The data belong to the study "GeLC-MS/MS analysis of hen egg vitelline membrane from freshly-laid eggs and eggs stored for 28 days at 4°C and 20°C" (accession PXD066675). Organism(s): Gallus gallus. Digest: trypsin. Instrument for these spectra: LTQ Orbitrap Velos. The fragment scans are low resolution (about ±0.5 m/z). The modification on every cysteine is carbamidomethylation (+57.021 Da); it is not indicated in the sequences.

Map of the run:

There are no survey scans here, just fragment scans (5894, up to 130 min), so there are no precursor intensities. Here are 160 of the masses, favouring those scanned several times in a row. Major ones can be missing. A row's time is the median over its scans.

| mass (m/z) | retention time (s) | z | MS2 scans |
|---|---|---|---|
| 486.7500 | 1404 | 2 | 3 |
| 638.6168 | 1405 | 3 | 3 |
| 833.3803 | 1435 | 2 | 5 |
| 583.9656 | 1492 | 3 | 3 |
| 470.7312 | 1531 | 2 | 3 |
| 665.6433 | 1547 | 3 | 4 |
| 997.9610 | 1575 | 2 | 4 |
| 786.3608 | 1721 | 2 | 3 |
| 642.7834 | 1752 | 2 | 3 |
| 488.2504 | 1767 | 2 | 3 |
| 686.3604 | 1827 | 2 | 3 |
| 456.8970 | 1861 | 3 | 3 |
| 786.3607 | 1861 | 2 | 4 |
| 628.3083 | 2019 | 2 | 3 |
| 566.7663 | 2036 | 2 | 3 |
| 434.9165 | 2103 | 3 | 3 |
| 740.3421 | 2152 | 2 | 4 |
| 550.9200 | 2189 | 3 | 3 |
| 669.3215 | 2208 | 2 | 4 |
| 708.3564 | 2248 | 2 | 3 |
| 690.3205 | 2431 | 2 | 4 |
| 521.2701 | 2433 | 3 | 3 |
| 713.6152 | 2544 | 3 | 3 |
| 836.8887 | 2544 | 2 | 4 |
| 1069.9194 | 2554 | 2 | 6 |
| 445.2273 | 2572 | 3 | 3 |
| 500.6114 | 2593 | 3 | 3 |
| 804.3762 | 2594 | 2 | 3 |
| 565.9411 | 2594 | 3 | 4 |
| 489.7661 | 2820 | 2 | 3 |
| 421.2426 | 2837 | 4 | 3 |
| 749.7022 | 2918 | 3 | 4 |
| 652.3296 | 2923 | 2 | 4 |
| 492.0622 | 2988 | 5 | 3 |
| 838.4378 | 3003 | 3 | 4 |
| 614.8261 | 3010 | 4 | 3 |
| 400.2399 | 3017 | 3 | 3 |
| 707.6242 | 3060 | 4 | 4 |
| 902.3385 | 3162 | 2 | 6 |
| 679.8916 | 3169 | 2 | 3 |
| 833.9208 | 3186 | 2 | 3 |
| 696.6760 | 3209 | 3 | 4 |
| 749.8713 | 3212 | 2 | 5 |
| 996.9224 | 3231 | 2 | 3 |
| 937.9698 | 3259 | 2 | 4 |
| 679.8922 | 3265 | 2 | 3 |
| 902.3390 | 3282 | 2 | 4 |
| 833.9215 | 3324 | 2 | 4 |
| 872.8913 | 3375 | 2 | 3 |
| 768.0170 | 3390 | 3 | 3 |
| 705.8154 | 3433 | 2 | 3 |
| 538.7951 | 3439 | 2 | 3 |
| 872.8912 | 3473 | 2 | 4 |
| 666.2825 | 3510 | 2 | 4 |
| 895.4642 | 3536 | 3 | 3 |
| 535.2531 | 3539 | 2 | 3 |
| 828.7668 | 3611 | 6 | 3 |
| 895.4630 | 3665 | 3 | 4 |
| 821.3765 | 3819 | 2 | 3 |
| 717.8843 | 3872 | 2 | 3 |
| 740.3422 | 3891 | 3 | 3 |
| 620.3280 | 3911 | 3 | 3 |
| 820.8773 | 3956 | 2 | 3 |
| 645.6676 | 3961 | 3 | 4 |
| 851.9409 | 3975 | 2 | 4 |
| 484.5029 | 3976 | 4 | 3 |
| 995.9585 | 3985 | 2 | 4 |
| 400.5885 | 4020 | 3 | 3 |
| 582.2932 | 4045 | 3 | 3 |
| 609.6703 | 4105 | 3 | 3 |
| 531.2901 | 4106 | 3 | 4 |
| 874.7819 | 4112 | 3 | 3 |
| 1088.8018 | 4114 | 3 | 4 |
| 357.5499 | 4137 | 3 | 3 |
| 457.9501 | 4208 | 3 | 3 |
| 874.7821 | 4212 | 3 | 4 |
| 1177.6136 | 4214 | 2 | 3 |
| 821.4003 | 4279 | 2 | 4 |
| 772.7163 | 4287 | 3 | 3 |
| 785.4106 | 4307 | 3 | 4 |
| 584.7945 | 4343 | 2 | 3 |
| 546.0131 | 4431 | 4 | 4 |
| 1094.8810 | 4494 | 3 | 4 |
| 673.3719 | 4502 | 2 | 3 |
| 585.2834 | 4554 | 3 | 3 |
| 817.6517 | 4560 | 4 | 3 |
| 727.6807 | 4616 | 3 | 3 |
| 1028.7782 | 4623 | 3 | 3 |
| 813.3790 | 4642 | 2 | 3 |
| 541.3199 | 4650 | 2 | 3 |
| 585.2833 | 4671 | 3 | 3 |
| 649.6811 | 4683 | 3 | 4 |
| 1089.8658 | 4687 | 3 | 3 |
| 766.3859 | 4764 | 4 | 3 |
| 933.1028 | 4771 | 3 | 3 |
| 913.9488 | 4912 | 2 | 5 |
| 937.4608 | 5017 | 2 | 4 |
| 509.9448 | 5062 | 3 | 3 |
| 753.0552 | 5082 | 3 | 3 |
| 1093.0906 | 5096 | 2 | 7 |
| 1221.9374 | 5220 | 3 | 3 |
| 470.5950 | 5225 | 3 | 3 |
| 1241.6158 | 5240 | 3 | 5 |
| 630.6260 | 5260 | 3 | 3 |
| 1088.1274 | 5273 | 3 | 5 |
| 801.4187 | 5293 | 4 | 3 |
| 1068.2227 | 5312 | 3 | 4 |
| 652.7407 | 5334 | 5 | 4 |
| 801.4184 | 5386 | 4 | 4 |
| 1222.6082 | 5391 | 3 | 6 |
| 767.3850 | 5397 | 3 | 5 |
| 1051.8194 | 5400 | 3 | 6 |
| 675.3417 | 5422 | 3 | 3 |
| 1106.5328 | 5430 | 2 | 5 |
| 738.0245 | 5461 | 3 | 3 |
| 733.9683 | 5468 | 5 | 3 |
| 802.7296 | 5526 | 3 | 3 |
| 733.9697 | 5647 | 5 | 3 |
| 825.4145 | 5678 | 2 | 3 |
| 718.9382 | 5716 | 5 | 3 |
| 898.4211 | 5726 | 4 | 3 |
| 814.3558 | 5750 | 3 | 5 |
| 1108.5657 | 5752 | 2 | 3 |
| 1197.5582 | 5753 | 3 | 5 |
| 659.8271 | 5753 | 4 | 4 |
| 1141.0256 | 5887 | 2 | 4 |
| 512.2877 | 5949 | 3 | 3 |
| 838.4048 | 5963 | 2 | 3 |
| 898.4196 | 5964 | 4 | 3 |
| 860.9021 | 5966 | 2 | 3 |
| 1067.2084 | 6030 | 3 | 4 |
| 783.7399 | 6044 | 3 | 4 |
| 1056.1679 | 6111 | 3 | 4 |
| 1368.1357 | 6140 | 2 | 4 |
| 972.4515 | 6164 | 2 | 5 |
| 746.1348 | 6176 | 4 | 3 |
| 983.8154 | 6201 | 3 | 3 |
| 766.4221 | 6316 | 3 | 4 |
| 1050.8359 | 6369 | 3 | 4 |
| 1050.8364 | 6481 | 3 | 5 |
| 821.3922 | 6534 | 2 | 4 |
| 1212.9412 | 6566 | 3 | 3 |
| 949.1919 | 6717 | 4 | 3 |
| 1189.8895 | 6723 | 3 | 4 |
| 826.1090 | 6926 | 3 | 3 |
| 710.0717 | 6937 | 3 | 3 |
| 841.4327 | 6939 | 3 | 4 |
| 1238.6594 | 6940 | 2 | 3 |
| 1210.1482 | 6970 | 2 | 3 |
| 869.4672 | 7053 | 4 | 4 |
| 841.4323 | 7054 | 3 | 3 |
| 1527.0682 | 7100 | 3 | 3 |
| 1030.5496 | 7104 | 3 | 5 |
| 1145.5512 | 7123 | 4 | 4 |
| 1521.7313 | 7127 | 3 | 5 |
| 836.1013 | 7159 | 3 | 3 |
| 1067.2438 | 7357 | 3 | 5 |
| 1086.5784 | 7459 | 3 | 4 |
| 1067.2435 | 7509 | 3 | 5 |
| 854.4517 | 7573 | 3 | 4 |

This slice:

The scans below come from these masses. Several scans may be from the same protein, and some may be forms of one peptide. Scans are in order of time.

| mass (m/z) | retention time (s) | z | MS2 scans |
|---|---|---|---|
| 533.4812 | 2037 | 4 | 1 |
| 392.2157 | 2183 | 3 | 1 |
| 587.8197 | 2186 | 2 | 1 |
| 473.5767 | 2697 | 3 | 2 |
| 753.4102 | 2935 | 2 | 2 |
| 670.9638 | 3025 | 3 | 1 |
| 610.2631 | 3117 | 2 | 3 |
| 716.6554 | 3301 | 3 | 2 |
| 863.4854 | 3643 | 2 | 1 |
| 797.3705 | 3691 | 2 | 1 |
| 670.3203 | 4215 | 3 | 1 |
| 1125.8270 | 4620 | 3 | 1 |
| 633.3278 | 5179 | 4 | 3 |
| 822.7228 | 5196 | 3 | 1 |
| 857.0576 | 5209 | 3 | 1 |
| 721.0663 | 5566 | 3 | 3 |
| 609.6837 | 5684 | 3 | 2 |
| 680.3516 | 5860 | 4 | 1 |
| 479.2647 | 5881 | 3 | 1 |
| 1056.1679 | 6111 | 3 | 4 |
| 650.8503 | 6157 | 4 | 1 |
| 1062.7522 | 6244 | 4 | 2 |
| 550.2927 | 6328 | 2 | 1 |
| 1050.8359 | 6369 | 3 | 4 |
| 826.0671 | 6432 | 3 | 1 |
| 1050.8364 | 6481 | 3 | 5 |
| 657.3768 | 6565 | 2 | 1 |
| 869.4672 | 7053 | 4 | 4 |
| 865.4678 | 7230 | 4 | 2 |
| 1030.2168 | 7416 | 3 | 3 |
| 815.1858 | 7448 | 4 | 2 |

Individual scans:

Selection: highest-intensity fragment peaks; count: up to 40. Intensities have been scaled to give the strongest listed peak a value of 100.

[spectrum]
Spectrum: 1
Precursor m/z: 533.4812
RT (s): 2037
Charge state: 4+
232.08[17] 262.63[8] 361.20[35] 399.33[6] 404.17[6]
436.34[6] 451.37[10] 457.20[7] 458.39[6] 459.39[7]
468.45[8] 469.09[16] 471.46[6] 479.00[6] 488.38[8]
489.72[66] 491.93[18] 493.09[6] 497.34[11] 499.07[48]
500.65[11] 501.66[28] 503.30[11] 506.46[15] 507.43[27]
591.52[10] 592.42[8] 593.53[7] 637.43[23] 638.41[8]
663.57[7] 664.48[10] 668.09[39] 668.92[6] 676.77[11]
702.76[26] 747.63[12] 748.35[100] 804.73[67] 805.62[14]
Peak identities: {"y2 +GR": 232.08, "y3 +E": 361.20, "y4²⁺ +Y": 262.63, "y5 +I": 637.43, "y6²⁺ +C": 399.33, "b10²⁺": 668.09, "b11²⁺ +C": 747.63, "b11³⁺": 499.07, "b12²⁺ +I": 804.73, "y5 iso1": 638.41}
Rank 1: ICKYDEHECVCIYEGR, very likely
Protein: VWFD domain-containing protein (MUC5ACL, A0A8V0ZNE4)

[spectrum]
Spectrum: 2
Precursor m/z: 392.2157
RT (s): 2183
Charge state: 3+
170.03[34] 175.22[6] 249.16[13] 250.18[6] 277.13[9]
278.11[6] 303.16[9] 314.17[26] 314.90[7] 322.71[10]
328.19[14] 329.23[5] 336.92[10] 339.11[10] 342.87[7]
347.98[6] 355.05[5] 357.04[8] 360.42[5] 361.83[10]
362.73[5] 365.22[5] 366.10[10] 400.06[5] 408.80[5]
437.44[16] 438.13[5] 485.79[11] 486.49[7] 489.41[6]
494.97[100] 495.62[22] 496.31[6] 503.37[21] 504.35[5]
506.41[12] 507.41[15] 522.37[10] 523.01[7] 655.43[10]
Peak identities: {"y1 +R": 175.22, "y2 +Q": 303.16, "y4 +LS": 503.37, "y7²⁺ +RLT": 437.44, "y8²⁺ +D": 494.97, "b5²⁺": 336.92, "y8-H2O²⁺": 485.79, "b4-H2O²⁺": 277.13, "y4 iso1": 504.35}
Rank 1: WDRLTLSQR, near certain
Protein: Metalloproteinase inhibitor 3 (TIMP3, P26652)

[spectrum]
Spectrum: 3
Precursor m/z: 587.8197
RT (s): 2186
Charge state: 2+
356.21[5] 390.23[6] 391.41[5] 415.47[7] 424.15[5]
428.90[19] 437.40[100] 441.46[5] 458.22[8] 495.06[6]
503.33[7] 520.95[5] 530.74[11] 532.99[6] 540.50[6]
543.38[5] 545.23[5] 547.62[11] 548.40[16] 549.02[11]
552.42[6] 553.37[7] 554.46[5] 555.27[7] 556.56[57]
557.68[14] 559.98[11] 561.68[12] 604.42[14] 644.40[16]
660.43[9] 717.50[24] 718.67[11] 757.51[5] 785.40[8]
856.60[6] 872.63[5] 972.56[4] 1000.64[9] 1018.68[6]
Same neutral mass as scan 2, at another charge and at about the same time. The peaks in common include scan 2's y4, y7²⁺ and y8²⁺.
Peak identities: {"y3 +SQR": 390.23, "y4 +L": 503.33, "y5 +T": 604.42, "y6 +L": 717.50, "y7²⁺ +R": 437.40, "y8²⁺ +D": 495.06, "b3 +WDR": 458.22, "b6 +LTL": 785.40, "b7 +S": 872.63, "b8 +Q": 1000.64, "y7-NH3": 856.60, "b4-H2O": 553.37, "a4": 543.38, "a5": 644.40, "a6": 757.51, "a8": 972.56, "y6 iso1": 718.67}
Rank 1: WDRLTLSQR, near certain
Protein: Metalloproteinase inhibitor 3 (TIMP3, P26652)

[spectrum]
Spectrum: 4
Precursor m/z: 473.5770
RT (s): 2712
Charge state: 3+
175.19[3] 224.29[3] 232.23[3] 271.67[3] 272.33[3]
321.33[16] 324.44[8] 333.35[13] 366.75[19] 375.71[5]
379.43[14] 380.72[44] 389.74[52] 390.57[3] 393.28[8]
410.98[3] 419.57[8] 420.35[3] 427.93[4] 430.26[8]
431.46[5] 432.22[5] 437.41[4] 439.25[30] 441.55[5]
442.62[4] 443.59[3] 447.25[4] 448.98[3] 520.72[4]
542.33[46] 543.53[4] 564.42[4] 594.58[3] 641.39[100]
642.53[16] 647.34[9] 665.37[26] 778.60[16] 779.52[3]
Peak identities: {"y1 +R": 175.19, "y2 +G": 232.23, "y3 +F": 379.43, "y4 +Y": 542.33, "y4²⁺": 271.67, "y5 +V": 641.39, "b5": 564.42, "b6 +T": 665.37, "b6²⁺": 333.35, "b7²⁺ +I": 389.74, "b8²⁺ +V": 439.25, "b9²⁺ +Y": 520.72, "b10²⁺ +F": 594.58, "b6-H2O": 647.34, "b6-H2O²⁺": 324.44, "b7-H2O²⁺": 380.72, "y5²⁺ or a3": 321.33, "y5 iso1": 642.53}
Rank 1: HNPTNTIVYFGR, near certain
Protein: Ovalbumin-related protein X (SERPINB14C) (OVALX, A0A8V0YAS0)

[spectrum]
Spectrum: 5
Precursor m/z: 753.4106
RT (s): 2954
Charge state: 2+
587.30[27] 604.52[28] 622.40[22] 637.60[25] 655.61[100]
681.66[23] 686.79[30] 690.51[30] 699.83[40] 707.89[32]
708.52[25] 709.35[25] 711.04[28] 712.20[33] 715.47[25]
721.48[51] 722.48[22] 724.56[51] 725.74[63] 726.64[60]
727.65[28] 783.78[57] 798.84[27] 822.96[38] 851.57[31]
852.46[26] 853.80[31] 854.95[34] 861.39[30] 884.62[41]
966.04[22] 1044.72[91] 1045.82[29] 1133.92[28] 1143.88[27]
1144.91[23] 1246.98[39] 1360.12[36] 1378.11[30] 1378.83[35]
Peak identities: {"y7": 655.61, "y8 +A": 726.64, "y10 +SA": 884.62, "y11 +C": 1044.72, "y12 +V": 1143.88, "b5": 622.40, "b8 +SAA": 851.57, "b5-H2O": 604.52, "y8 iso1": 727.65, "y11 iso1": 1045.82, "y12 iso1": 1144.91}
Rank 1: KSFVCSAAPGGALLK, near certain
Protein: Ig-like domain-containing protein (A0A8V0XLK0)

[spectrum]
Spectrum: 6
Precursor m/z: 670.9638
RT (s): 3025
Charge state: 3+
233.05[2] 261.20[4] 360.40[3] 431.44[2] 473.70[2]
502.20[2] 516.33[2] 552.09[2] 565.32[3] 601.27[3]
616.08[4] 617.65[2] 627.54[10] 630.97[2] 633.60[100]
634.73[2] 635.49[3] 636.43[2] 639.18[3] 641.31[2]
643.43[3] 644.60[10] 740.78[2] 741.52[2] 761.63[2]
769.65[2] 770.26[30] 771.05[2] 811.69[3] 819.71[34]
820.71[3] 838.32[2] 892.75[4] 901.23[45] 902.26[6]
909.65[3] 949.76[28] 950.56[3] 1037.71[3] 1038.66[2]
Peak identities: {"y3²⁺ +CER": 233.05, "y4 +T": 565.32, "y7 +NET": 909.65, "y9 +GA": 1037.71, "y12²⁺ +CFH": 741.52, "y13²⁺ +G": 770.26, "y14²⁺ +V": 819.71, "y15²⁺ +Y": 901.23, "y16²⁺ +P": 949.76, "y16³⁺": 633.60, "b10²⁺": 552.09, "y16-H2O³⁺": 627.54, "y9 iso1": 1038.66}
Rank 1: IPYVGCFHGANETTCER, near certain
Protein: HEP21 secreted LY6/PLAUR domain containing, MHCB region (HEP21, E6N1V2)

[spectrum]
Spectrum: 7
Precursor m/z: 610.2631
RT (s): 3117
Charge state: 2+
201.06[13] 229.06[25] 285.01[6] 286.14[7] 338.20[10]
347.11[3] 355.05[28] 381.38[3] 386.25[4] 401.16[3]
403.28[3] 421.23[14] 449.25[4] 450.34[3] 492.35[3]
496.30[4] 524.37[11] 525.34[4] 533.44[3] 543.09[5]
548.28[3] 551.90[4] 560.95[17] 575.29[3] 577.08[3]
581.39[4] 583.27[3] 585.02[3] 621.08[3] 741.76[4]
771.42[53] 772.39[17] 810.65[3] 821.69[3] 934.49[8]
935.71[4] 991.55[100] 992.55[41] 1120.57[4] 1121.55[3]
Peak identities: {"y2 +YR": 338.20, "y3 +W": 524.37, "y5 +CS": 771.42, "y5²⁺": 386.25, "y6 +Y": 934.49, "y7 +G": 991.55, "y7²⁺": 496.30, "y8 +E": 1120.57, "y8²⁺": 560.95, "b2 +VE": 229.06, "b3 +G": 286.14, "b4 +Y": 449.25, "a2": 201.06, "a4": 421.23, "a5": 581.39, "y3 iso1": 525.34, "y5 iso1": 772.39, "y7 iso1": 992.55, "y8 iso1": 1121.55}
Rank 1: VEGYCSWYR, near certain
Protein: Metalloproteinase inhibitor 3 (TIMP3, P26652)

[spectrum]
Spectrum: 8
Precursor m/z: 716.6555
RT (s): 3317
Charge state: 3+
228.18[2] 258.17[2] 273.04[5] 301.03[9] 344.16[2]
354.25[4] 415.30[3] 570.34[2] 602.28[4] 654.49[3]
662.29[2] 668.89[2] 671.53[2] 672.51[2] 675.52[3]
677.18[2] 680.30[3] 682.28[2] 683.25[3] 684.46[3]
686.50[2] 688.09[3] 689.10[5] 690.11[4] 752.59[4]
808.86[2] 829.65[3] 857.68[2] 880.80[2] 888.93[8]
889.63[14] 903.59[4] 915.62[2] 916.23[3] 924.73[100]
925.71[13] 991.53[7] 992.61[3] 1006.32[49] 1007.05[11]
Peak identities: {"y7": 991.53, "y11²⁺": 752.59, "y12²⁺ +I": 808.86, "y13²⁺ +C": 888.93, "y14²⁺ +A": 924.73, "y15²⁺ +Y": 1006.32, "b2 +HY": 301.03, "b3-H2O": 354.25, "a2": 273.04, "a3": 344.16, "y7 iso1": 992.61}
Rank 1: HYACIQRVEGYCSWYR, near certain
Protein: Metalloproteinase inhibitor 3 (TIMP3, P26652)

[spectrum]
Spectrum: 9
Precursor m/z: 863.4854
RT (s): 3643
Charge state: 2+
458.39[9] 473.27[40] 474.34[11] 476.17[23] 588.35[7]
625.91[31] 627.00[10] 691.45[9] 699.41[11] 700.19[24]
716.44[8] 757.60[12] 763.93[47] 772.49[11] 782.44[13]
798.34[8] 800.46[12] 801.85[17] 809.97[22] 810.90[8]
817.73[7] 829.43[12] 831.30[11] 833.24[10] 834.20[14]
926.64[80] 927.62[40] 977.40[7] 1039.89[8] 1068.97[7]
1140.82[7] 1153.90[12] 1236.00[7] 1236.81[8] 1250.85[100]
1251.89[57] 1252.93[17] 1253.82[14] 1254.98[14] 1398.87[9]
Peak identities: {"y4": 473.27, "y5 +D": 588.35, "y6 +K": 716.44, "y7 +L": 829.43, "y8 +P": 926.64, "y9 +I": 1039.89, "y10 +N": 1153.90, "y11 +P": 1250.85, "y11²⁺": 625.91, "y13²⁺ +KF": 763.93, "b4": 476.17, "b7 +PNI": 800.46, "b4-H2O": 458.39, "b7-H2O": 782.44, "b11-NH3": 1236.81, "a7": 772.49, "y6-NH3 or y12²⁺": 699.41, "y4 iso1": 474.34, "y8 iso1": 927.62, "y11 iso1": 1251.89}
Rank 1: AEKFPNIPLKDLGQR, near certain
Protein: VWFD domain-containing protein (MUC5ACL, A0A8V0ZNE4)

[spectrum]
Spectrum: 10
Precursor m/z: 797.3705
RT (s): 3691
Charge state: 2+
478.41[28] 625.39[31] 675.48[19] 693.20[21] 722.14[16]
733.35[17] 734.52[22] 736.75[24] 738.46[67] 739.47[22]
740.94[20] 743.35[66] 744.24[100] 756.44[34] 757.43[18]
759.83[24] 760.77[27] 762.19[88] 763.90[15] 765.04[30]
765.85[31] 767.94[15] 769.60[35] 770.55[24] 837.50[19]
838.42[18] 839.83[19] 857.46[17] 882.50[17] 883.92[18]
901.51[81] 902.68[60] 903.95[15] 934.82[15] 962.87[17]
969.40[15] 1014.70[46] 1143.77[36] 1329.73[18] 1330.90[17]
Peak identities: {"y4": 478.41, "y5 +M(ox)": 625.39, "y6 +L": 738.46, "y7 +Y": 901.51, "y8 +L": 1014.70, "y9 +E": 1143.77, "y11 +GE": 1329.73, "b6": 693.20, "b8 +YL": 969.40, "b6-H2O": 675.48, "y6 iso1": 739.47, "y11 iso1": 1330.90}
Rank 1: YTGEELYLM(ox)TTEK, near certain
Protein: Apolipoprotein B (APOB, A0A8V0XV56)

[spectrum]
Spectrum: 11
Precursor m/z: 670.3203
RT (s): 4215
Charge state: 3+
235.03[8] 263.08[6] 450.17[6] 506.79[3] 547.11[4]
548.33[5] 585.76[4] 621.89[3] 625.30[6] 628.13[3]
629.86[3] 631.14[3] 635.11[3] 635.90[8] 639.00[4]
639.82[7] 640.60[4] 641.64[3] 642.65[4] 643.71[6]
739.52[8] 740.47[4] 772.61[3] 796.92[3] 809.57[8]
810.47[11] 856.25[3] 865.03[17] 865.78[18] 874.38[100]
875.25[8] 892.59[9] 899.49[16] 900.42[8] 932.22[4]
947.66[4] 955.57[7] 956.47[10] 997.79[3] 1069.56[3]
Peak identities: {"y4": 625.30, "y5 +N": 739.52, "y6 +C": 899.49, "y7²⁺ +L": 506.79, "y8 +G": 1069.56, "y9²⁺ +T": 585.76, "y13²⁺": 809.57, "y14²⁺ +E": 874.38, "y15²⁺ +Y": 955.57, "b2 +VY": 263.08, "b11²⁺": 635.90, "b15²⁺": 932.22, "y14-H2O²⁺": 865.03, "y14-NH3²⁺": 865.78, "a2": 235.03, "y5 iso1": 740.47, "y6 iso1": 900.42}
Rank 1: VYEGKVYTGLCNWYEK, near certain
Protein: Metalloproteinase inhibitor 3 (TIMP3, P26652)

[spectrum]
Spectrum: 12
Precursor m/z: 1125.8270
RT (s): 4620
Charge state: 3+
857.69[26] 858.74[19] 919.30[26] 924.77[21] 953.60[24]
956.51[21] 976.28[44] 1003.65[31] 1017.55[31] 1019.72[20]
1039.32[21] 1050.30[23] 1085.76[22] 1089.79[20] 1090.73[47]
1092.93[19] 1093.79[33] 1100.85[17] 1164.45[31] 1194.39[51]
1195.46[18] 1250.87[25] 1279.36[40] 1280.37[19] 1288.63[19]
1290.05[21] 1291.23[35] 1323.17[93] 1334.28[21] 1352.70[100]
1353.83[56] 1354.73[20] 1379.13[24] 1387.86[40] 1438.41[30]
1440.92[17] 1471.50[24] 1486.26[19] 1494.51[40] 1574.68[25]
Peak identities: {"y6": 857.69, "y7 +C": 1017.55, "y8 +M(ox)": 1164.45, "y10 +ST": 1352.70, "y14²⁺": 919.30, "y15²⁺ +N": 976.28, "y18²⁺ +ICY": 1194.39, "y19²⁺ +L": 1250.87, "y20²⁺ +G": 1279.36, "y24²⁺": 1494.51, "y25²⁺ +C": 1574.68, "y26³⁺ +E": 1092.93, "b17-H2O²⁺": 1003.65, "b24-H2O²⁺": 1471.50, "y10 iso1": 1353.83}
Rank 1: VECNTQSGLICYNKDQISTM(ox)CYNYEIR, very likely
Protein: VWFD domain-containing protein (MUC5ACL, A0A8V0ZNE4)

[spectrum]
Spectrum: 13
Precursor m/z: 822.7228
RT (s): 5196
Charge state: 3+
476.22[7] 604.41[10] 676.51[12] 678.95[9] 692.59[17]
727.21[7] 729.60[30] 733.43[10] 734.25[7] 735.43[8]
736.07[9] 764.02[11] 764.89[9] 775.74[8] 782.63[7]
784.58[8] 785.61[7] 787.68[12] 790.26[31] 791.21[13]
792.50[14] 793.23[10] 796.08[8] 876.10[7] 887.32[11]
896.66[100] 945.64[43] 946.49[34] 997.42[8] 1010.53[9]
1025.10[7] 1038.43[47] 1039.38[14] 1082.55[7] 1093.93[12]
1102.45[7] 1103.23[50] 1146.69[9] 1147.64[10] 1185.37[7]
Relative to scan 11, the neutral mass is about 457.21 Da heavier. Shifted by that mass, divided by the ion's charge: that scan's y4 to 1082.55 (y7 here), y7²⁺ to 735.43 (y10²⁺ here), y13²⁺ to 1038.43 (y16²⁺ here).
Peak identities: {"y3 +WDR": 476.22, "y4 +K": 604.41, "y5 +E": 733.43, "y6 +Y": 896.66, "y7 +W": 1082.55, "y9²⁺ +CN": 678.95, "y10²⁺ +L": 735.43, "y11²⁺ +G": 764.02, "y14²⁺ +VYT": 945.64, "y16²⁺ +GK": 1038.43, "y17²⁺ +E": 1102.45, "b6": 676.51, "b9 +YTG": 997.42, "b18²⁺": 1146.69}
Rank 1: VYEGKVYTGLCNWYEKWDR, near certain
Protein: Metalloproteinase inhibitor 3 (TIMP3, P26652)

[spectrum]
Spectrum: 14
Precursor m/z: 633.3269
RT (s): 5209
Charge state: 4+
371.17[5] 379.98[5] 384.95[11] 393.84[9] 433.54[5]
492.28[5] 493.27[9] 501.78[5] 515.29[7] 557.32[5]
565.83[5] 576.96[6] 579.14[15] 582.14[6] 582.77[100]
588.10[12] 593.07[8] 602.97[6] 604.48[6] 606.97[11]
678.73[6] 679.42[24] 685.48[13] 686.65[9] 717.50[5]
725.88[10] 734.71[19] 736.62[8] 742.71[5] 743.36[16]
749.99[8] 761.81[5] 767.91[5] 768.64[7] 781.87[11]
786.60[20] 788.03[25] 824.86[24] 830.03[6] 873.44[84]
Peak identities: {"y6": 736.62, "y7 +H": 873.44, "y12²⁺": 743.36, "y13²⁺ +Y": 824.86, "y14³⁺ +P": 582.77, "b6": 685.48, "b7 +T": 786.60, "b7²⁺": 393.84, "b10²⁺ +PYQ": 588.10, "b10-H2O²⁺": 579.14}
Rank 1: AVRFPNTPYQLLEQHITCNTK, near certain
Protein: VWFD domain-containing protein (MUC5ACL, A0A8V0ZNE4)

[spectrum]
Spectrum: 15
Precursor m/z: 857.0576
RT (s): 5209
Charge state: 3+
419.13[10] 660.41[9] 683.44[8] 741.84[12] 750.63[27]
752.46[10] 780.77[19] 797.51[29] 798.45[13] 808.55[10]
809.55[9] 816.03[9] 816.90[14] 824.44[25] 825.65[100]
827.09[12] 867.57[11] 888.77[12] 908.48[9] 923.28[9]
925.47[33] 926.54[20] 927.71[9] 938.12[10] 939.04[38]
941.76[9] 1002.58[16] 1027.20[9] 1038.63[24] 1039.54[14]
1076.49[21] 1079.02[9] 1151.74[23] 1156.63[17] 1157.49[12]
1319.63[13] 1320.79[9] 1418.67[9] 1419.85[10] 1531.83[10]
Peak identities: {"y5": 683.44, "y6 +N": 797.51, "y7 +Q": 925.47, "y8 +I": 1038.63, "y9 +L": 1151.74, "y15²⁺": 938.12, "y16²⁺ +E": 1002.58, "b6": 752.46, "b7 +D": 867.57, "b9 +CE": 1156.63, "b10 +Y": 1319.63, "b10²⁺": 660.41, "b11 +V": 1418.67, "b12 +L": 1531.83, "b19³⁺": 808.55, "y7-NH3": 908.48, "y6 iso1": 798.45, "y7 iso1": 926.54, "y8 iso1": 1039.54, "b9 iso1": 1157.49, "b10 iso1": 1320.79}
Rank 1: RFDFEGDCEYVLIQNYCGRK, near certain
Protein: VWFD domain-containing protein (MUC5ACL, A0A8V0ZNE4)

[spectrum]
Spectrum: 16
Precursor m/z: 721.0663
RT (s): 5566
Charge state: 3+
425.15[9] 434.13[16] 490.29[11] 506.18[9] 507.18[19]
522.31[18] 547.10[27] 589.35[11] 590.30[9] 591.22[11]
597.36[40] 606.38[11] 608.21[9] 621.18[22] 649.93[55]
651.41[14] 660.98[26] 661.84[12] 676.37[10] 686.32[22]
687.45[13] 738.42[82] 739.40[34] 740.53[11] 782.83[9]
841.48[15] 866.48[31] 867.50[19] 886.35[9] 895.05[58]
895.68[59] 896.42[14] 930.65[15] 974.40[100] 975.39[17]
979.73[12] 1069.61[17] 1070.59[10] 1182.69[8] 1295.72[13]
Peak identities: {"y4": 522.31, "y5 +E": 651.41, "y6 +S": 738.42, "y7 +K": 866.48, "y8 +L": 979.73, "y8²⁺": 490.29, "y9²⁺ +I": 547.10, "y11²⁺ +ID": 660.98, "y13²⁺ +KD": 782.83, "y15²⁺ +PQ": 895.05, "y15³⁺": 597.36, "y16²⁺ +A": 930.65, "y17²⁺ +S": 974.40, "y17³⁺": 649.93, "b8": 841.48, "b10 +ID": 1069.61, "b11 +I": 1182.69, "b12 +L": 1295.72, "y6 iso1": 739.40, "y7 iso1": 867.50, "b10 iso1": 1070.59}
Rank 1: TLSAPQKDIDILKSEISFR, near certain
Protein: Apolipoprotein B (APOB, A0A8V0XV56)

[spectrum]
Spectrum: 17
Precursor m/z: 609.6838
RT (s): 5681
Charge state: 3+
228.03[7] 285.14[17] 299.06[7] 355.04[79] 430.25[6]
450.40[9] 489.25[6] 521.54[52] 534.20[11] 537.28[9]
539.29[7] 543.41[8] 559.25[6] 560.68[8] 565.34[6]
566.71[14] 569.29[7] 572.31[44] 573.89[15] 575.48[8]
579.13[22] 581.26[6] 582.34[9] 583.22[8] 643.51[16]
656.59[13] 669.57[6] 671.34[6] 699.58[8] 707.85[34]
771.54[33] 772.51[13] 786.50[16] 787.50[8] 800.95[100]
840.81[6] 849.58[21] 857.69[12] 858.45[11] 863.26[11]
Peak identities: {"y4": 430.25, "y5 +L": 543.41, "y6 +L": 656.59, "y7 +D": 771.54, "y8²⁺ +K": 450.40, "y10²⁺ +AA": 521.54, "y11²⁺ +D": 579.13, "y13²⁺ +KE": 707.85, "y14²⁺ +W": 800.95, "y14³⁺": 534.20, "y15³⁺ +N": 572.31, "b5": 671.34, "b6 +D": 786.50, "b12²⁺": 699.58, "y15²⁺ or b7": 857.69, "y7 iso1": 772.51, "b6 iso1": 787.50}
Rank 1: LNWKEDAAKDLLLGLK, near certain
Protein: Apolipoprotein B (APOB, A0A8V0XV56)

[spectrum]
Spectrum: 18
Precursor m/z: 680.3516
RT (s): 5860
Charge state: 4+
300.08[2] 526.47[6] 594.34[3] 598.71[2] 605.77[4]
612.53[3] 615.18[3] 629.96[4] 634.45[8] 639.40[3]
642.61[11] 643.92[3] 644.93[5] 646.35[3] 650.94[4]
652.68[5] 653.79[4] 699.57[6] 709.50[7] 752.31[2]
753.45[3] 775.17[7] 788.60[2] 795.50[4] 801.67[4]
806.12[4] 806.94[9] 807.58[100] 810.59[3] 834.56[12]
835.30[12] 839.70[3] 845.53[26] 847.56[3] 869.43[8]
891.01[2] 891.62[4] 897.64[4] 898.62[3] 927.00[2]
Peak identities: {"y7": 810.59, "y8 +S": 897.64, "y12²⁺": 642.61, "y15²⁺ +DVL": 806.12, "y16²⁺ +G": 834.56, "y23³⁺": 807.58, "y24³⁺ +N": 845.53}
Rank 1: GGANPGFHEAIGDVLSLSVSTPSHLQK, near certain
Protein: Angiotensin-converting enzyme (ACE, Q10751)

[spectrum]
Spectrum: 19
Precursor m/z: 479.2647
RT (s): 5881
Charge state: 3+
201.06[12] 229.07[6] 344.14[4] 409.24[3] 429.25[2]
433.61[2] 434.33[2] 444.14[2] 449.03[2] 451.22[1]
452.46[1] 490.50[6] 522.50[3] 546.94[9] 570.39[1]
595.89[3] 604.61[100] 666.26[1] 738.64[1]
Against scan 16, this peptide measures about 725.40 Da lighter. The peaks in common include scan 16's y4, y8²⁺ and y9²⁺. Moved by the same mass: scan 16's b10 to 344.14 (b3 here), b12 to 570.39 (b5 here).
Peak identities: {"y3 +SFR": 409.24, "y4 +I": 522.50, "y7²⁺ +KSE": 433.61, "y8²⁺ +L": 490.50, "y9²⁺ +I": 546.94, "y10²⁺ +D": 604.61, "b2 +DI": 229.07, "b3 +D": 344.14, "b5 +IL": 570.39, "a2": 201.06}
Rank 1: DIDILKSEISFR, near certain
Protein: Apolipoprotein B (APOB, A0A8V0XV56)

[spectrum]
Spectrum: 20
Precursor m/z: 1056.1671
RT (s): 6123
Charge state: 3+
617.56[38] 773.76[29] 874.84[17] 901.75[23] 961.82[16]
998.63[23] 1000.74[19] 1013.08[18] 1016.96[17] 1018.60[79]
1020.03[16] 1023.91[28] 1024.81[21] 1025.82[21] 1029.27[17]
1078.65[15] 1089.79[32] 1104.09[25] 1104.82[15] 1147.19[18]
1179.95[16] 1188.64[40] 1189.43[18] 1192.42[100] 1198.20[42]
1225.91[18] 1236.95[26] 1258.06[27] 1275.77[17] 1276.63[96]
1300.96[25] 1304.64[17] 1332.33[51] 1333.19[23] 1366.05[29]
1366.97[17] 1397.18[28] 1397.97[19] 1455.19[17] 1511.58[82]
Peak identities: {"y5": 617.56, "y7 +GV": 773.76, "y8 +T": 874.84, "y9 +S": 961.82, "y10 +G": 1018.60, "y11 +A": 1089.79, "y12 +M(ox)": 1236.95, "y13 +E": 1366.05, "b12": 1300.96, "b17²⁺": 901.75, "b22²⁺": 1147.19, "b25²⁺ +TGV": 1275.77, "b26²⁺ +I": 1332.33, "y10-H2O": 1000.74, "y13 iso1": 1366.97}
Rank 1: ISQAVHGAFM(ox)ELSEDGIEM(ox)AGSTGVIEDIK, very likely
Protein: Ovalbumin-related protein X (SERPINB14C) (OVALX, A0A8V0YAS0)

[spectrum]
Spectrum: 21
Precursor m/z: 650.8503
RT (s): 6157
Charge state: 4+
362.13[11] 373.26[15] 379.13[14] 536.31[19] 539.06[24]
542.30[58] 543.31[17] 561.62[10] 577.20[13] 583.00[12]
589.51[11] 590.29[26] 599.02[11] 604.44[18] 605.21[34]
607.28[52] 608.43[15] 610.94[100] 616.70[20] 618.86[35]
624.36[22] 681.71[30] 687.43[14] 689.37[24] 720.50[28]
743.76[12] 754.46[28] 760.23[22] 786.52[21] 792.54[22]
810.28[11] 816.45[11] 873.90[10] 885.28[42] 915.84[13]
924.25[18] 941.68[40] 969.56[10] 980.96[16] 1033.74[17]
Compared with scan 4, this peptide measures about 1181.66 Da heavier. Shared peaks include that scan's y3 and y4. Moved by the same mass, divided by the ion's charge: scan 4's b6²⁺ to 924.25 (b16²⁺ here), b7²⁺ to 980.96 (b17²⁺ here).
Peak identities: {"y3 +FGR": 379.13, "y4 +Y": 542.30, "y6 +IV": 754.46, "y8 +NT": 969.56, "b8": 941.68, "b14²⁺": 816.45, "b15²⁺ +N": 873.90, "b16²⁺ +T": 924.25, "b16³⁺": 616.70, "b17²⁺ +I": 980.96, "b18³⁺ +V": 687.43, "y5-NH3": 624.36, "b15³⁺ or b10-H2O²⁺": 583.00, "y4 iso1": 543.31}
Rank 1: ADHPFLFLIKHNPTNTIVYFGR, very likely
Protein: Ovalbumin-related protein X (SERPINB14C) (OVALX, A0A8V0YAS0)

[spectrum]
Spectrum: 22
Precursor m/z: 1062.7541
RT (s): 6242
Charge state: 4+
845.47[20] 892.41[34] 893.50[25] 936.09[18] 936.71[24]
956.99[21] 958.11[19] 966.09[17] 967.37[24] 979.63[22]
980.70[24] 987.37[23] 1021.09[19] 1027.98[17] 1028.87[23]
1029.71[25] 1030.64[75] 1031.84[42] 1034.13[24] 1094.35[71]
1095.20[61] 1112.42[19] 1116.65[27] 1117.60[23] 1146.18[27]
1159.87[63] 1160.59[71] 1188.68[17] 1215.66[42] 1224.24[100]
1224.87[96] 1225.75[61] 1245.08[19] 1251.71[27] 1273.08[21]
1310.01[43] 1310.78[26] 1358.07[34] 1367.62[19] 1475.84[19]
Peak identities: {"y7": 892.41, "y8 +S": 979.63, "y9 +H": 1116.65, "y16²⁺": 936.09, "y20²⁺": 1094.35, "y21²⁺ +M": 1159.87, "b18²⁺": 966.09, "y22²⁺ or b35³⁺": 1224.24, "y7 iso1": 893.50, "y9 iso1": 1117.60}
Rank 1: ISQAVHGAFM(ox)ELSEDGIEMAGSTGVIEDIKHSPESEQFR, likely / ISQAVHGAFMELSEDGIEM(ox)AGSTGVIEDIKHSPESEQFR, long shot
The doubt is over which residue is modified.
Protein: Ovalbumin-related protein X (SERPINB14C) (OVALX, A0A8V0YAS0)

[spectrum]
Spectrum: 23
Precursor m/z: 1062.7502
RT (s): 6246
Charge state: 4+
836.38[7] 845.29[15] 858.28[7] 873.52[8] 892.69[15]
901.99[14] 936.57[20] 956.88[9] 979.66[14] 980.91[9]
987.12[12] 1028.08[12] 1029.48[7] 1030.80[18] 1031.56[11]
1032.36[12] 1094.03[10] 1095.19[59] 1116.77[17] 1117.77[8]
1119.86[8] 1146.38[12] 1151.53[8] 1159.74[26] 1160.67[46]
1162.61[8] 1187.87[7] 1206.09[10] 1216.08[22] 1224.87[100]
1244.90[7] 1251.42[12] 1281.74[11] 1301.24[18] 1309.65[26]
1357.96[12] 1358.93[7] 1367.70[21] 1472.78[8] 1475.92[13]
Peak identities: {"y7": 892.69, "y8 +S": 979.66, "y9 +H": 1116.77, "y10 +K": 1244.90, "y11 +I": 1357.96, "y12 +D": 1472.78, "y14²⁺ +IE": 858.28, "y24³⁺": 873.52, "y31³⁺": 1162.61, "b11": 1187.87, "b16²⁺": 845.29, "b21²⁺": 1095.19, "b32³⁺": 1119.86, "y21²⁺ or a11": 1159.74, "y9 iso1": 1117.77, "y11 iso1": 1358.93}
Rank 1: ISQAVHGAFM(ox)ELSEDGIEMAGSTGVIEDIKHSPESEQFR, likely / ISQAVHGAFMELSEDGIEM(ox)AGSTGVIEDIKHSPESEQFR, long shot
The doubt is over which residue is modified.
Protein: Ovalbumin-related protein X (SERPINB14C) (OVALX, A0A8V0YAS0)

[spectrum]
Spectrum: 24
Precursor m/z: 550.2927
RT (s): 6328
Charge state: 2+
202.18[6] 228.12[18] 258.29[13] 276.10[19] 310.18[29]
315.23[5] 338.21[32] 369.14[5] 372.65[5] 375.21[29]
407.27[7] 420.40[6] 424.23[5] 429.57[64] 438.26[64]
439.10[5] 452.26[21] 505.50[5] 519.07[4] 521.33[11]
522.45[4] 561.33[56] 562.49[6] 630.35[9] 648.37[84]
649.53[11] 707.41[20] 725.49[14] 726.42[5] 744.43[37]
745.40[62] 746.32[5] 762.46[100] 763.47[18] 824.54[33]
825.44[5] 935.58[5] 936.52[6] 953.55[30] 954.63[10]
Peak identities: {"y2 +EK": 276.10, "y3 +V": 375.21, "y4 +W": 561.33, "y5 +S": 648.37, "y6 +N": 762.46, "y7²⁺ +I": 438.26, "b3 +(pyro)-QLI": 338.21, "b4 +N": 452.26, "b6 +SW": 725.49, "b7 +V": 824.54, "b8 +E": 953.55, "y5-H2O": 630.35, "y6-NH3": 745.40, "b5-H2O": 521.33, "b6-H2O": 707.41, "b8-H2O": 935.58, "b8-NH3": 936.52, "a3": 310.18, "a4": 424.23, "b5-H2O iso1": 522.45, "y4 iso1": 562.49, "y5 iso1": 649.53, "b6 iso1": 726.42, "y6-NH3 iso1": 746.32, "y6 iso1": 763.47, "b7 iso1": 825.44, "b8 iso1": 954.63}
Rank 1: (pyro)-QLINSWVEK, near certain
Protein: Ovalbumin-related protein X (SERPINB14C) (OVALX, A0A8V0YAS0)

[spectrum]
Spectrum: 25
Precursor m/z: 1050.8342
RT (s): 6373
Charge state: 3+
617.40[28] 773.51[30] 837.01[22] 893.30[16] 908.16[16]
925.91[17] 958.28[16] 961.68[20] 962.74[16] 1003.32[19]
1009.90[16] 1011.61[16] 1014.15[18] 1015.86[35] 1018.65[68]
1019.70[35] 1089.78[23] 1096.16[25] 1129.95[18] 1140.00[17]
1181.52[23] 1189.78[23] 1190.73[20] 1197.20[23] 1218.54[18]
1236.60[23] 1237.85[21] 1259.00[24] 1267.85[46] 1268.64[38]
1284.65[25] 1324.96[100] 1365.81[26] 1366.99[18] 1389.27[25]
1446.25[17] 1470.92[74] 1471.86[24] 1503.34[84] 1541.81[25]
Against scan 20, the neutral mass is about 16.00 Da lighter. The peaks in common include that scan's y5, y7, y9, y10, y11, y12 and y13. Shifted by that mass, divided by the ion's charge: scan 20's b12 to 1284.65, b25²⁺ to 1267.85.
Peak identities: {"y5": 617.40, "y7 +GV": 773.51, "y9 +ST": 961.68, "y10 +G": 1018.65, "y11 +A": 1089.78, "y12 +M(ox)": 1236.60, "y13 +E": 1365.81, "b12": 1284.65, "b16²⁺": 837.01, "b18²⁺ +IE": 958.28, "b23²⁺": 1189.78, "b25²⁺ +GV": 1267.85, "b28²⁺ +IED": 1446.25, "b24²⁺ or y12-H2O": 1218.54, "y10 iso1": 1019.70, "y13 iso1": 1366.99}
Rank 1: ISQAVHGAFMELSEDGIEM(ox)AGSTGVIEDIK, very likely
Protein: Ovalbumin-related protein X (SERPINB14C) (OVALX, A0A8V0YAS0)

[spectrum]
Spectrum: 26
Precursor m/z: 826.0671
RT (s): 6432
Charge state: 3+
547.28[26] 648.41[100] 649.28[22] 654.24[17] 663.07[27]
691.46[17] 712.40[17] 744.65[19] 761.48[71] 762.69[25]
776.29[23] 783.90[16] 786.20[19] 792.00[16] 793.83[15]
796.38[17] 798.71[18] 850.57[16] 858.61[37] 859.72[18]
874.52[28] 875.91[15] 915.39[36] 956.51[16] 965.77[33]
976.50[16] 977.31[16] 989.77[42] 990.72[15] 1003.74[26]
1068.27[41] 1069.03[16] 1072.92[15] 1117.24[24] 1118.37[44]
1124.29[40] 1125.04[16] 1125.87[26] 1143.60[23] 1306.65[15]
Peak identities: {"y5": 547.28, "y6 +T": 648.41, "y7 +I": 761.48, "y8 +L": 874.52, "y9 +D": 989.77, "y16²⁺": 1003.74, "y17²⁺ +E": 1068.27, "y17³⁺": 712.40, "b10²⁺": 663.07, "b11²⁺ +Y": 744.65, "b13²⁺ +DL": 858.61, "b14²⁺ +I": 915.39, "b15²⁺ +T": 965.77, "b17²⁺ +DV": 1072.92, "b9-H2O": 1143.60, "b10-H2O": 1306.65, "b15-H2O²⁺": 956.51, "y6 iso1": 649.28, "y9 iso1": 990.72}
Rank 1: ELVENYRQEYYDLITDVEGK, near certain
Protein: Apolipoprotein B (APOB, A0A8V0XV56)

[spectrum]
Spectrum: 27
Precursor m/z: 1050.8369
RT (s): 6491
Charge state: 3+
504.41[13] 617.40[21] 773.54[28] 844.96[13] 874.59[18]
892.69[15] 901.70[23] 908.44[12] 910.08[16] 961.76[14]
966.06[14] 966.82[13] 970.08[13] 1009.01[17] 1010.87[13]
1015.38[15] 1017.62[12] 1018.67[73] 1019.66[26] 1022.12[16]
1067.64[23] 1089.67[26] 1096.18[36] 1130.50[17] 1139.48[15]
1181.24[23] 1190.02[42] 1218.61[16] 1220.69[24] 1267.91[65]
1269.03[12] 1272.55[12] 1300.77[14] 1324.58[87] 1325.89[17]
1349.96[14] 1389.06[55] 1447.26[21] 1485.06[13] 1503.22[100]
The same precursor as scan 25, but 2 min later. A modification may sit on another residue here, which would move the fragments between the two sites. Shared peaks include that scan's b23²⁺, b25²⁺, y5, y7, y10 and y11.
Peak identities: {"y4": 504.41, "y5 +I": 617.40, "y7 +GV": 773.54, "y8 +T": 874.59, "y10 +GS": 1018.67, "y11 +A": 1089.67, "y12 +M": 1220.69, "b12": 1300.77, "b16²⁺": 844.96, "b17²⁺ +I": 901.70, "b18²⁺ +E": 966.06, "b22²⁺": 1139.48, "b23²⁺ +T": 1190.02, "b25²⁺ +GV": 1267.91, "b26²⁺ +I": 1324.58, "b27²⁺ +E": 1389.06, "b17-H2O²⁺": 892.69, "y10 iso1": 1019.66}
Rank 1: ISQAVHGAFM(ox)ELSEDGIEMAGSTGVIEDIK, very likely
Protein: Ovalbumin-related protein X (SERPINB14C) (OVALX, A0A8V0YAS0)

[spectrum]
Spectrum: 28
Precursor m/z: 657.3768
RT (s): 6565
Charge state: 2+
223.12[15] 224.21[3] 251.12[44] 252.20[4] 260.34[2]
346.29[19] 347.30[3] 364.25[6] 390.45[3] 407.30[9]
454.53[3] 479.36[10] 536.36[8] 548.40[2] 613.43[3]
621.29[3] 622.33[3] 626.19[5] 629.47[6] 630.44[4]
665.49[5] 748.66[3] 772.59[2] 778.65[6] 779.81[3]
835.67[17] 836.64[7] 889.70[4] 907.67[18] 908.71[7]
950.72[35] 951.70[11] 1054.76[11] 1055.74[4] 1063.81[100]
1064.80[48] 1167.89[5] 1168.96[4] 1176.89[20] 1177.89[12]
Peak identities: {"y2 +LK": 260.34, "y3 +F": 407.30, "y4 +E": 536.36, "y6 +VI": 748.66, "y7 +S": 835.67, "y8 +D": 950.72, "y9 +I": 1063.81, "y10 +L": 1176.89, "b2 +HL": 251.12, "b3 +I": 364.25, "b4 +D": 479.36, "b6 +SV": 665.49, "b7 +I": 778.65, "b8 +E": 907.67, "b9 +F": 1054.76, "b10 +L": 1167.89, "y3-NH3": 390.45, "b3-H2O": 346.29, "b5-H2O": 548.40, "b8-H2O": 889.70, "b7 iso1": 779.81, "y7 iso1": 836.64, "b8 iso1": 908.71, "y8 iso1": 951.70, "b9 iso1": 1055.74, "y9 iso1": 1064.80, "b10 iso1": 1168.96, "y10 iso1": 1177.89}
Rank 1: HLIDSVIEFLK, near certain
Protein: Apolipoprotein B (APOB, A0A8V0XV56)

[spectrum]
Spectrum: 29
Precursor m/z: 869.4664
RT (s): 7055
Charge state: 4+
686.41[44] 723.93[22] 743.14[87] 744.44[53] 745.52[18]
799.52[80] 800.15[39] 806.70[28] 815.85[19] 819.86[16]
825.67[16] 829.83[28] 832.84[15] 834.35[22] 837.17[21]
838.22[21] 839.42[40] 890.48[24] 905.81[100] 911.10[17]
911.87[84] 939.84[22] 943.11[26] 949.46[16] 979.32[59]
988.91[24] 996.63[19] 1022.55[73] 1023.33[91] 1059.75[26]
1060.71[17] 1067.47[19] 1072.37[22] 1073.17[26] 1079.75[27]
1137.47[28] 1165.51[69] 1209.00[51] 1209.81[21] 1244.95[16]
Peak identities: {"y12²⁺": 686.41, "y13²⁺ +L": 743.14, "y14²⁺ +L": 799.52, "y16²⁺ +LV": 905.81, "y17²⁺ +M(ox)": 979.32, "y18²⁺ +S": 1022.55, "y21²⁺ +GDL": 1165.51, "y22²⁺ +S": 1209.00, "b7": 825.67, "b9 +YA": 1059.75, "b17²⁺": 939.84, "b29³⁺": 1067.47, "b9 iso1": 1060.71}
Rank 1: MKILELPYASGDLSM(ox)LVLLPDEVSGLERIEK, likely / M(ox)KILELPYASGDLSMLVLLPDEVSGLERIEK, long shot
The doubt is over which residue is modified.
Protein: Ovalbumin-related protein Y (SERPINB14B, P01014)

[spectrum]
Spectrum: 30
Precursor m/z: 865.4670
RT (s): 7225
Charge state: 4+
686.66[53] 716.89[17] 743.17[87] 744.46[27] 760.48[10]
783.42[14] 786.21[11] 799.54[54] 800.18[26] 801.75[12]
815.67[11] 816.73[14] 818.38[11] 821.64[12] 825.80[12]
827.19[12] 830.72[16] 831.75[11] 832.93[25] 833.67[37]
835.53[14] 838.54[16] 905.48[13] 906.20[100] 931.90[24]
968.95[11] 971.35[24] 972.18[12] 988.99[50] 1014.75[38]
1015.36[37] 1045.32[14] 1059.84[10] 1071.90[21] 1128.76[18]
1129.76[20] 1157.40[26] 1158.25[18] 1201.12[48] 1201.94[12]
Peak identities: {"y12²⁺": 686.66, "y13²⁺ +L": 743.17, "y14²⁺ +L": 799.54, "y18²⁺": 1014.75, "y20²⁺ +DL": 1128.76, "y21²⁺ +G": 1157.40, "y22²⁺ +S": 1201.12}
Rank 1: MKILELPYASGDLSMLVLLPDEVSGLERIEK, very likely
Protein: Ovalbumin-related protein Y (SERPINB14B, P01014)

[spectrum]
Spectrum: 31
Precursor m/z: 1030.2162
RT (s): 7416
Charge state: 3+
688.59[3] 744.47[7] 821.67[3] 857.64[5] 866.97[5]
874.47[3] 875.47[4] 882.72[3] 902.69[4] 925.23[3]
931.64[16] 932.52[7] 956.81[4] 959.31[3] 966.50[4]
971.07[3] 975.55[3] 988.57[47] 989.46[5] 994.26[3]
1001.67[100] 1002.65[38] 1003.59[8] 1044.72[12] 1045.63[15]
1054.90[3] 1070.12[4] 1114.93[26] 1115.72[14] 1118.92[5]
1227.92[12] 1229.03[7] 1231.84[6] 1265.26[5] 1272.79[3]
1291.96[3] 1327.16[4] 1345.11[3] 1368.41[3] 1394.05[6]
Peak identities: {"y9": 1001.67, "y10 +L": 1114.93, "y11 +L": 1227.92, "b17²⁺": 931.64, "b19²⁺ +LL": 1044.72, "y9 iso1": 1002.65, "y11 iso1": 1229.03}
Rank 1: MKILELPYASGDLSMLVLLPDEVSGLER, toss-up
Protein: Ovalbumin-related protein Y (SERPINB14B, P01014), if the peptide is right

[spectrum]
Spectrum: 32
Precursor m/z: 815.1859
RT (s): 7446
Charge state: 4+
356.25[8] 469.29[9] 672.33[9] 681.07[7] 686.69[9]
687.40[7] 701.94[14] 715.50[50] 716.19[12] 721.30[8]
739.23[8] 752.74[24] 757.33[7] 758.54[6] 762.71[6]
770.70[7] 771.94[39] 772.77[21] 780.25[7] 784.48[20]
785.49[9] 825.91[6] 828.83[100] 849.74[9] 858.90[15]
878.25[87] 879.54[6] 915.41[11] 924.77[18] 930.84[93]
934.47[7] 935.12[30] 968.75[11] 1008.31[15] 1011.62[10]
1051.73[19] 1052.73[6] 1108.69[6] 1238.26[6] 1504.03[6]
Peak identities: {"y12²⁺": 715.50, "y13²⁺ +L": 771.94, "y14²⁺ +L": 828.83, "y15²⁺ +V": 878.25, "y16²⁺ +L": 934.47, "y17²⁺ +M(ox)": 1008.31, "y18²⁺ +S": 1051.73, "y19³⁺ +L": 739.23, "y25³⁺": 930.84, "y27³⁺ +EL": 1011.62, "b3 +ILE": 356.25, "b4 +L": 469.29, "b7 +PFA": 784.48, "b14": 1504.03, "b14²⁺": 752.74, "b16²⁺ +VL": 858.90, "b17²⁺ +L": 915.41, "b16-H2O²⁺": 849.74, "b7 iso1": 785.49}
Rank 1: ILELPFASGDLSM(ox)LVLLPDEVSDLERIEK, very likely
Protein: Ovalbumin-related protein X (SERPINB14C) (OVALX, A0A8V0YAS0)

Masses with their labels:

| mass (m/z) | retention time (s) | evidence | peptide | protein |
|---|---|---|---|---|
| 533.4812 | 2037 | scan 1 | ICKYDEHECVCIYEGR | MUC5ACL |
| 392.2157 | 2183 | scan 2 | WDRLTLSQR | TIMP3 |
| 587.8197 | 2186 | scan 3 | WDRLTLSQR | TIMP3 |
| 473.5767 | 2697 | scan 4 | HNPTNTIVYFGR | OVALX |
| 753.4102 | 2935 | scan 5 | KSFVCSAAPGGALLK | Ig-like domain-containing protein (A0A8V0XLK0) |
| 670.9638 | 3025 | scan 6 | IPYVGCFHGANETTCER | HEP21 |
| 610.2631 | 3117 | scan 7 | VEGYCSWYR | TIMP3 |
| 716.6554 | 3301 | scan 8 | HYACIQRVEGYCSWYR | TIMP3 |
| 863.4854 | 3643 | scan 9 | AEKFPNIPLKDLGQR | MUC5ACL |
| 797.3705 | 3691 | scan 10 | YTGEELYLM(ox)TTEK | APOB |
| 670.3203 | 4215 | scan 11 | VYEGKVYTGLCNWYEK | TIMP3 |
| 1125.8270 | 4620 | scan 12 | VECNTQSGLICYNKDQISTM(ox)CYNYEIR | MUC5ACL |
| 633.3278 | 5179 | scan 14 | AVRFPNTPYQLLEQHITCNTK | MUC5ACL |
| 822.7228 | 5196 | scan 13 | VYEGKVYTGLCNWYEKWDR | TIMP3 |
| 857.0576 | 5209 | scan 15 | RFDFEGDCEYVLIQNYCGRK | MUC5ACL |
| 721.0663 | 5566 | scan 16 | TLSAPQKDIDILKSEISFR | APOB |
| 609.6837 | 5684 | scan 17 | LNWKEDAAKDLLLGLK | APOB |
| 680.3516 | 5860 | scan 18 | GGANPGFHEAIGDVLSLSVSTPSHLQK | ACE |
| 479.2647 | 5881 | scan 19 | DIDILKSEISFR | APOB |
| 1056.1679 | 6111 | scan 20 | ISQAVHGAFM(ox)ELSEDGIEM(ox)AGSTGVIEDIK | OVALX |
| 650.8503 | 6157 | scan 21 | ADHPFLFLIKHNPTNTIVYFGR | OVALX |
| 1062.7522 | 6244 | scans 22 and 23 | ISQAVHGAFM(ox)ELSEDGIEMAGSTGVIEDIKHSPESEQFR (site uncertain) | OVALX |
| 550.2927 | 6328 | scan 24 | (pyro)-QLINSWVEK | OVALX |
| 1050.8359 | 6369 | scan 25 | ISQAVHGAFMELSEDGIEM(ox)AGSTGVIEDIK | OVALX |
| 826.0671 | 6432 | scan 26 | ELVENYRQEYYDLITDVEGK | APOB |
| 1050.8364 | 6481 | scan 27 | ISQAVHGAFM(ox)ELSEDGIEMAGSTGVIEDIK | OVALX |
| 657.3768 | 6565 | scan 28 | HLIDSVIEFLK | APOB |
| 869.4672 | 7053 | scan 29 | MKILELPYASGDLSM(ox)LVLLPDEVSGLERIEK (site uncertain) | SERPINB14B |
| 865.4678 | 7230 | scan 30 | MKILELPYASGDLSMLVLLPDEVSGLERIEK | SERPINB14B |
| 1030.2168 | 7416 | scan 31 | MKILELPYASGDLSMLVLLPDEVSGLER (uncertain) | SERPINB14B, if the peptide is right |
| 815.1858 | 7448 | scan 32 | ILELPFASGDLSM(ox)LVLLPDEVSDLERIEK | OVALX |

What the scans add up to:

- Scans 1, 9, 12, 14 and 15: 5 peptides of VWFD domain-containing protein (MUC5ACL, A0A8V0ZNE4). These scans cover residues 921-940, 1263-1278, 1411-1452 and 1725-1745 of its 2139 residues.
- Scans 2, 3, 7, 8, 11 and 13: 5 peptides of Metalloproteinase inhibitor 3 (TIMP3, P26652). These scans cover residues 109-133 and 182-197 of its 212 residues.
- Scans 4, 20, 21, 22, 23, 24, 25, 27 and 32: 6 peptides of Ovalbumin-related protein X (SERPINB14C) (OVALX, A0A8V0YAS0). These scans cover residues 203-211, 289-317 and 383-443 of its 447 residues.
- Scans 10, 16, 17, 19, 26 and 28: 6 peptides of Apolipoprotein B (APOB, A0A8V0XV56). These scans cover residues 4024-4042, 4051-4066, 4183-4193, 4206-4218 and 4437-4456 of its 4631 residues.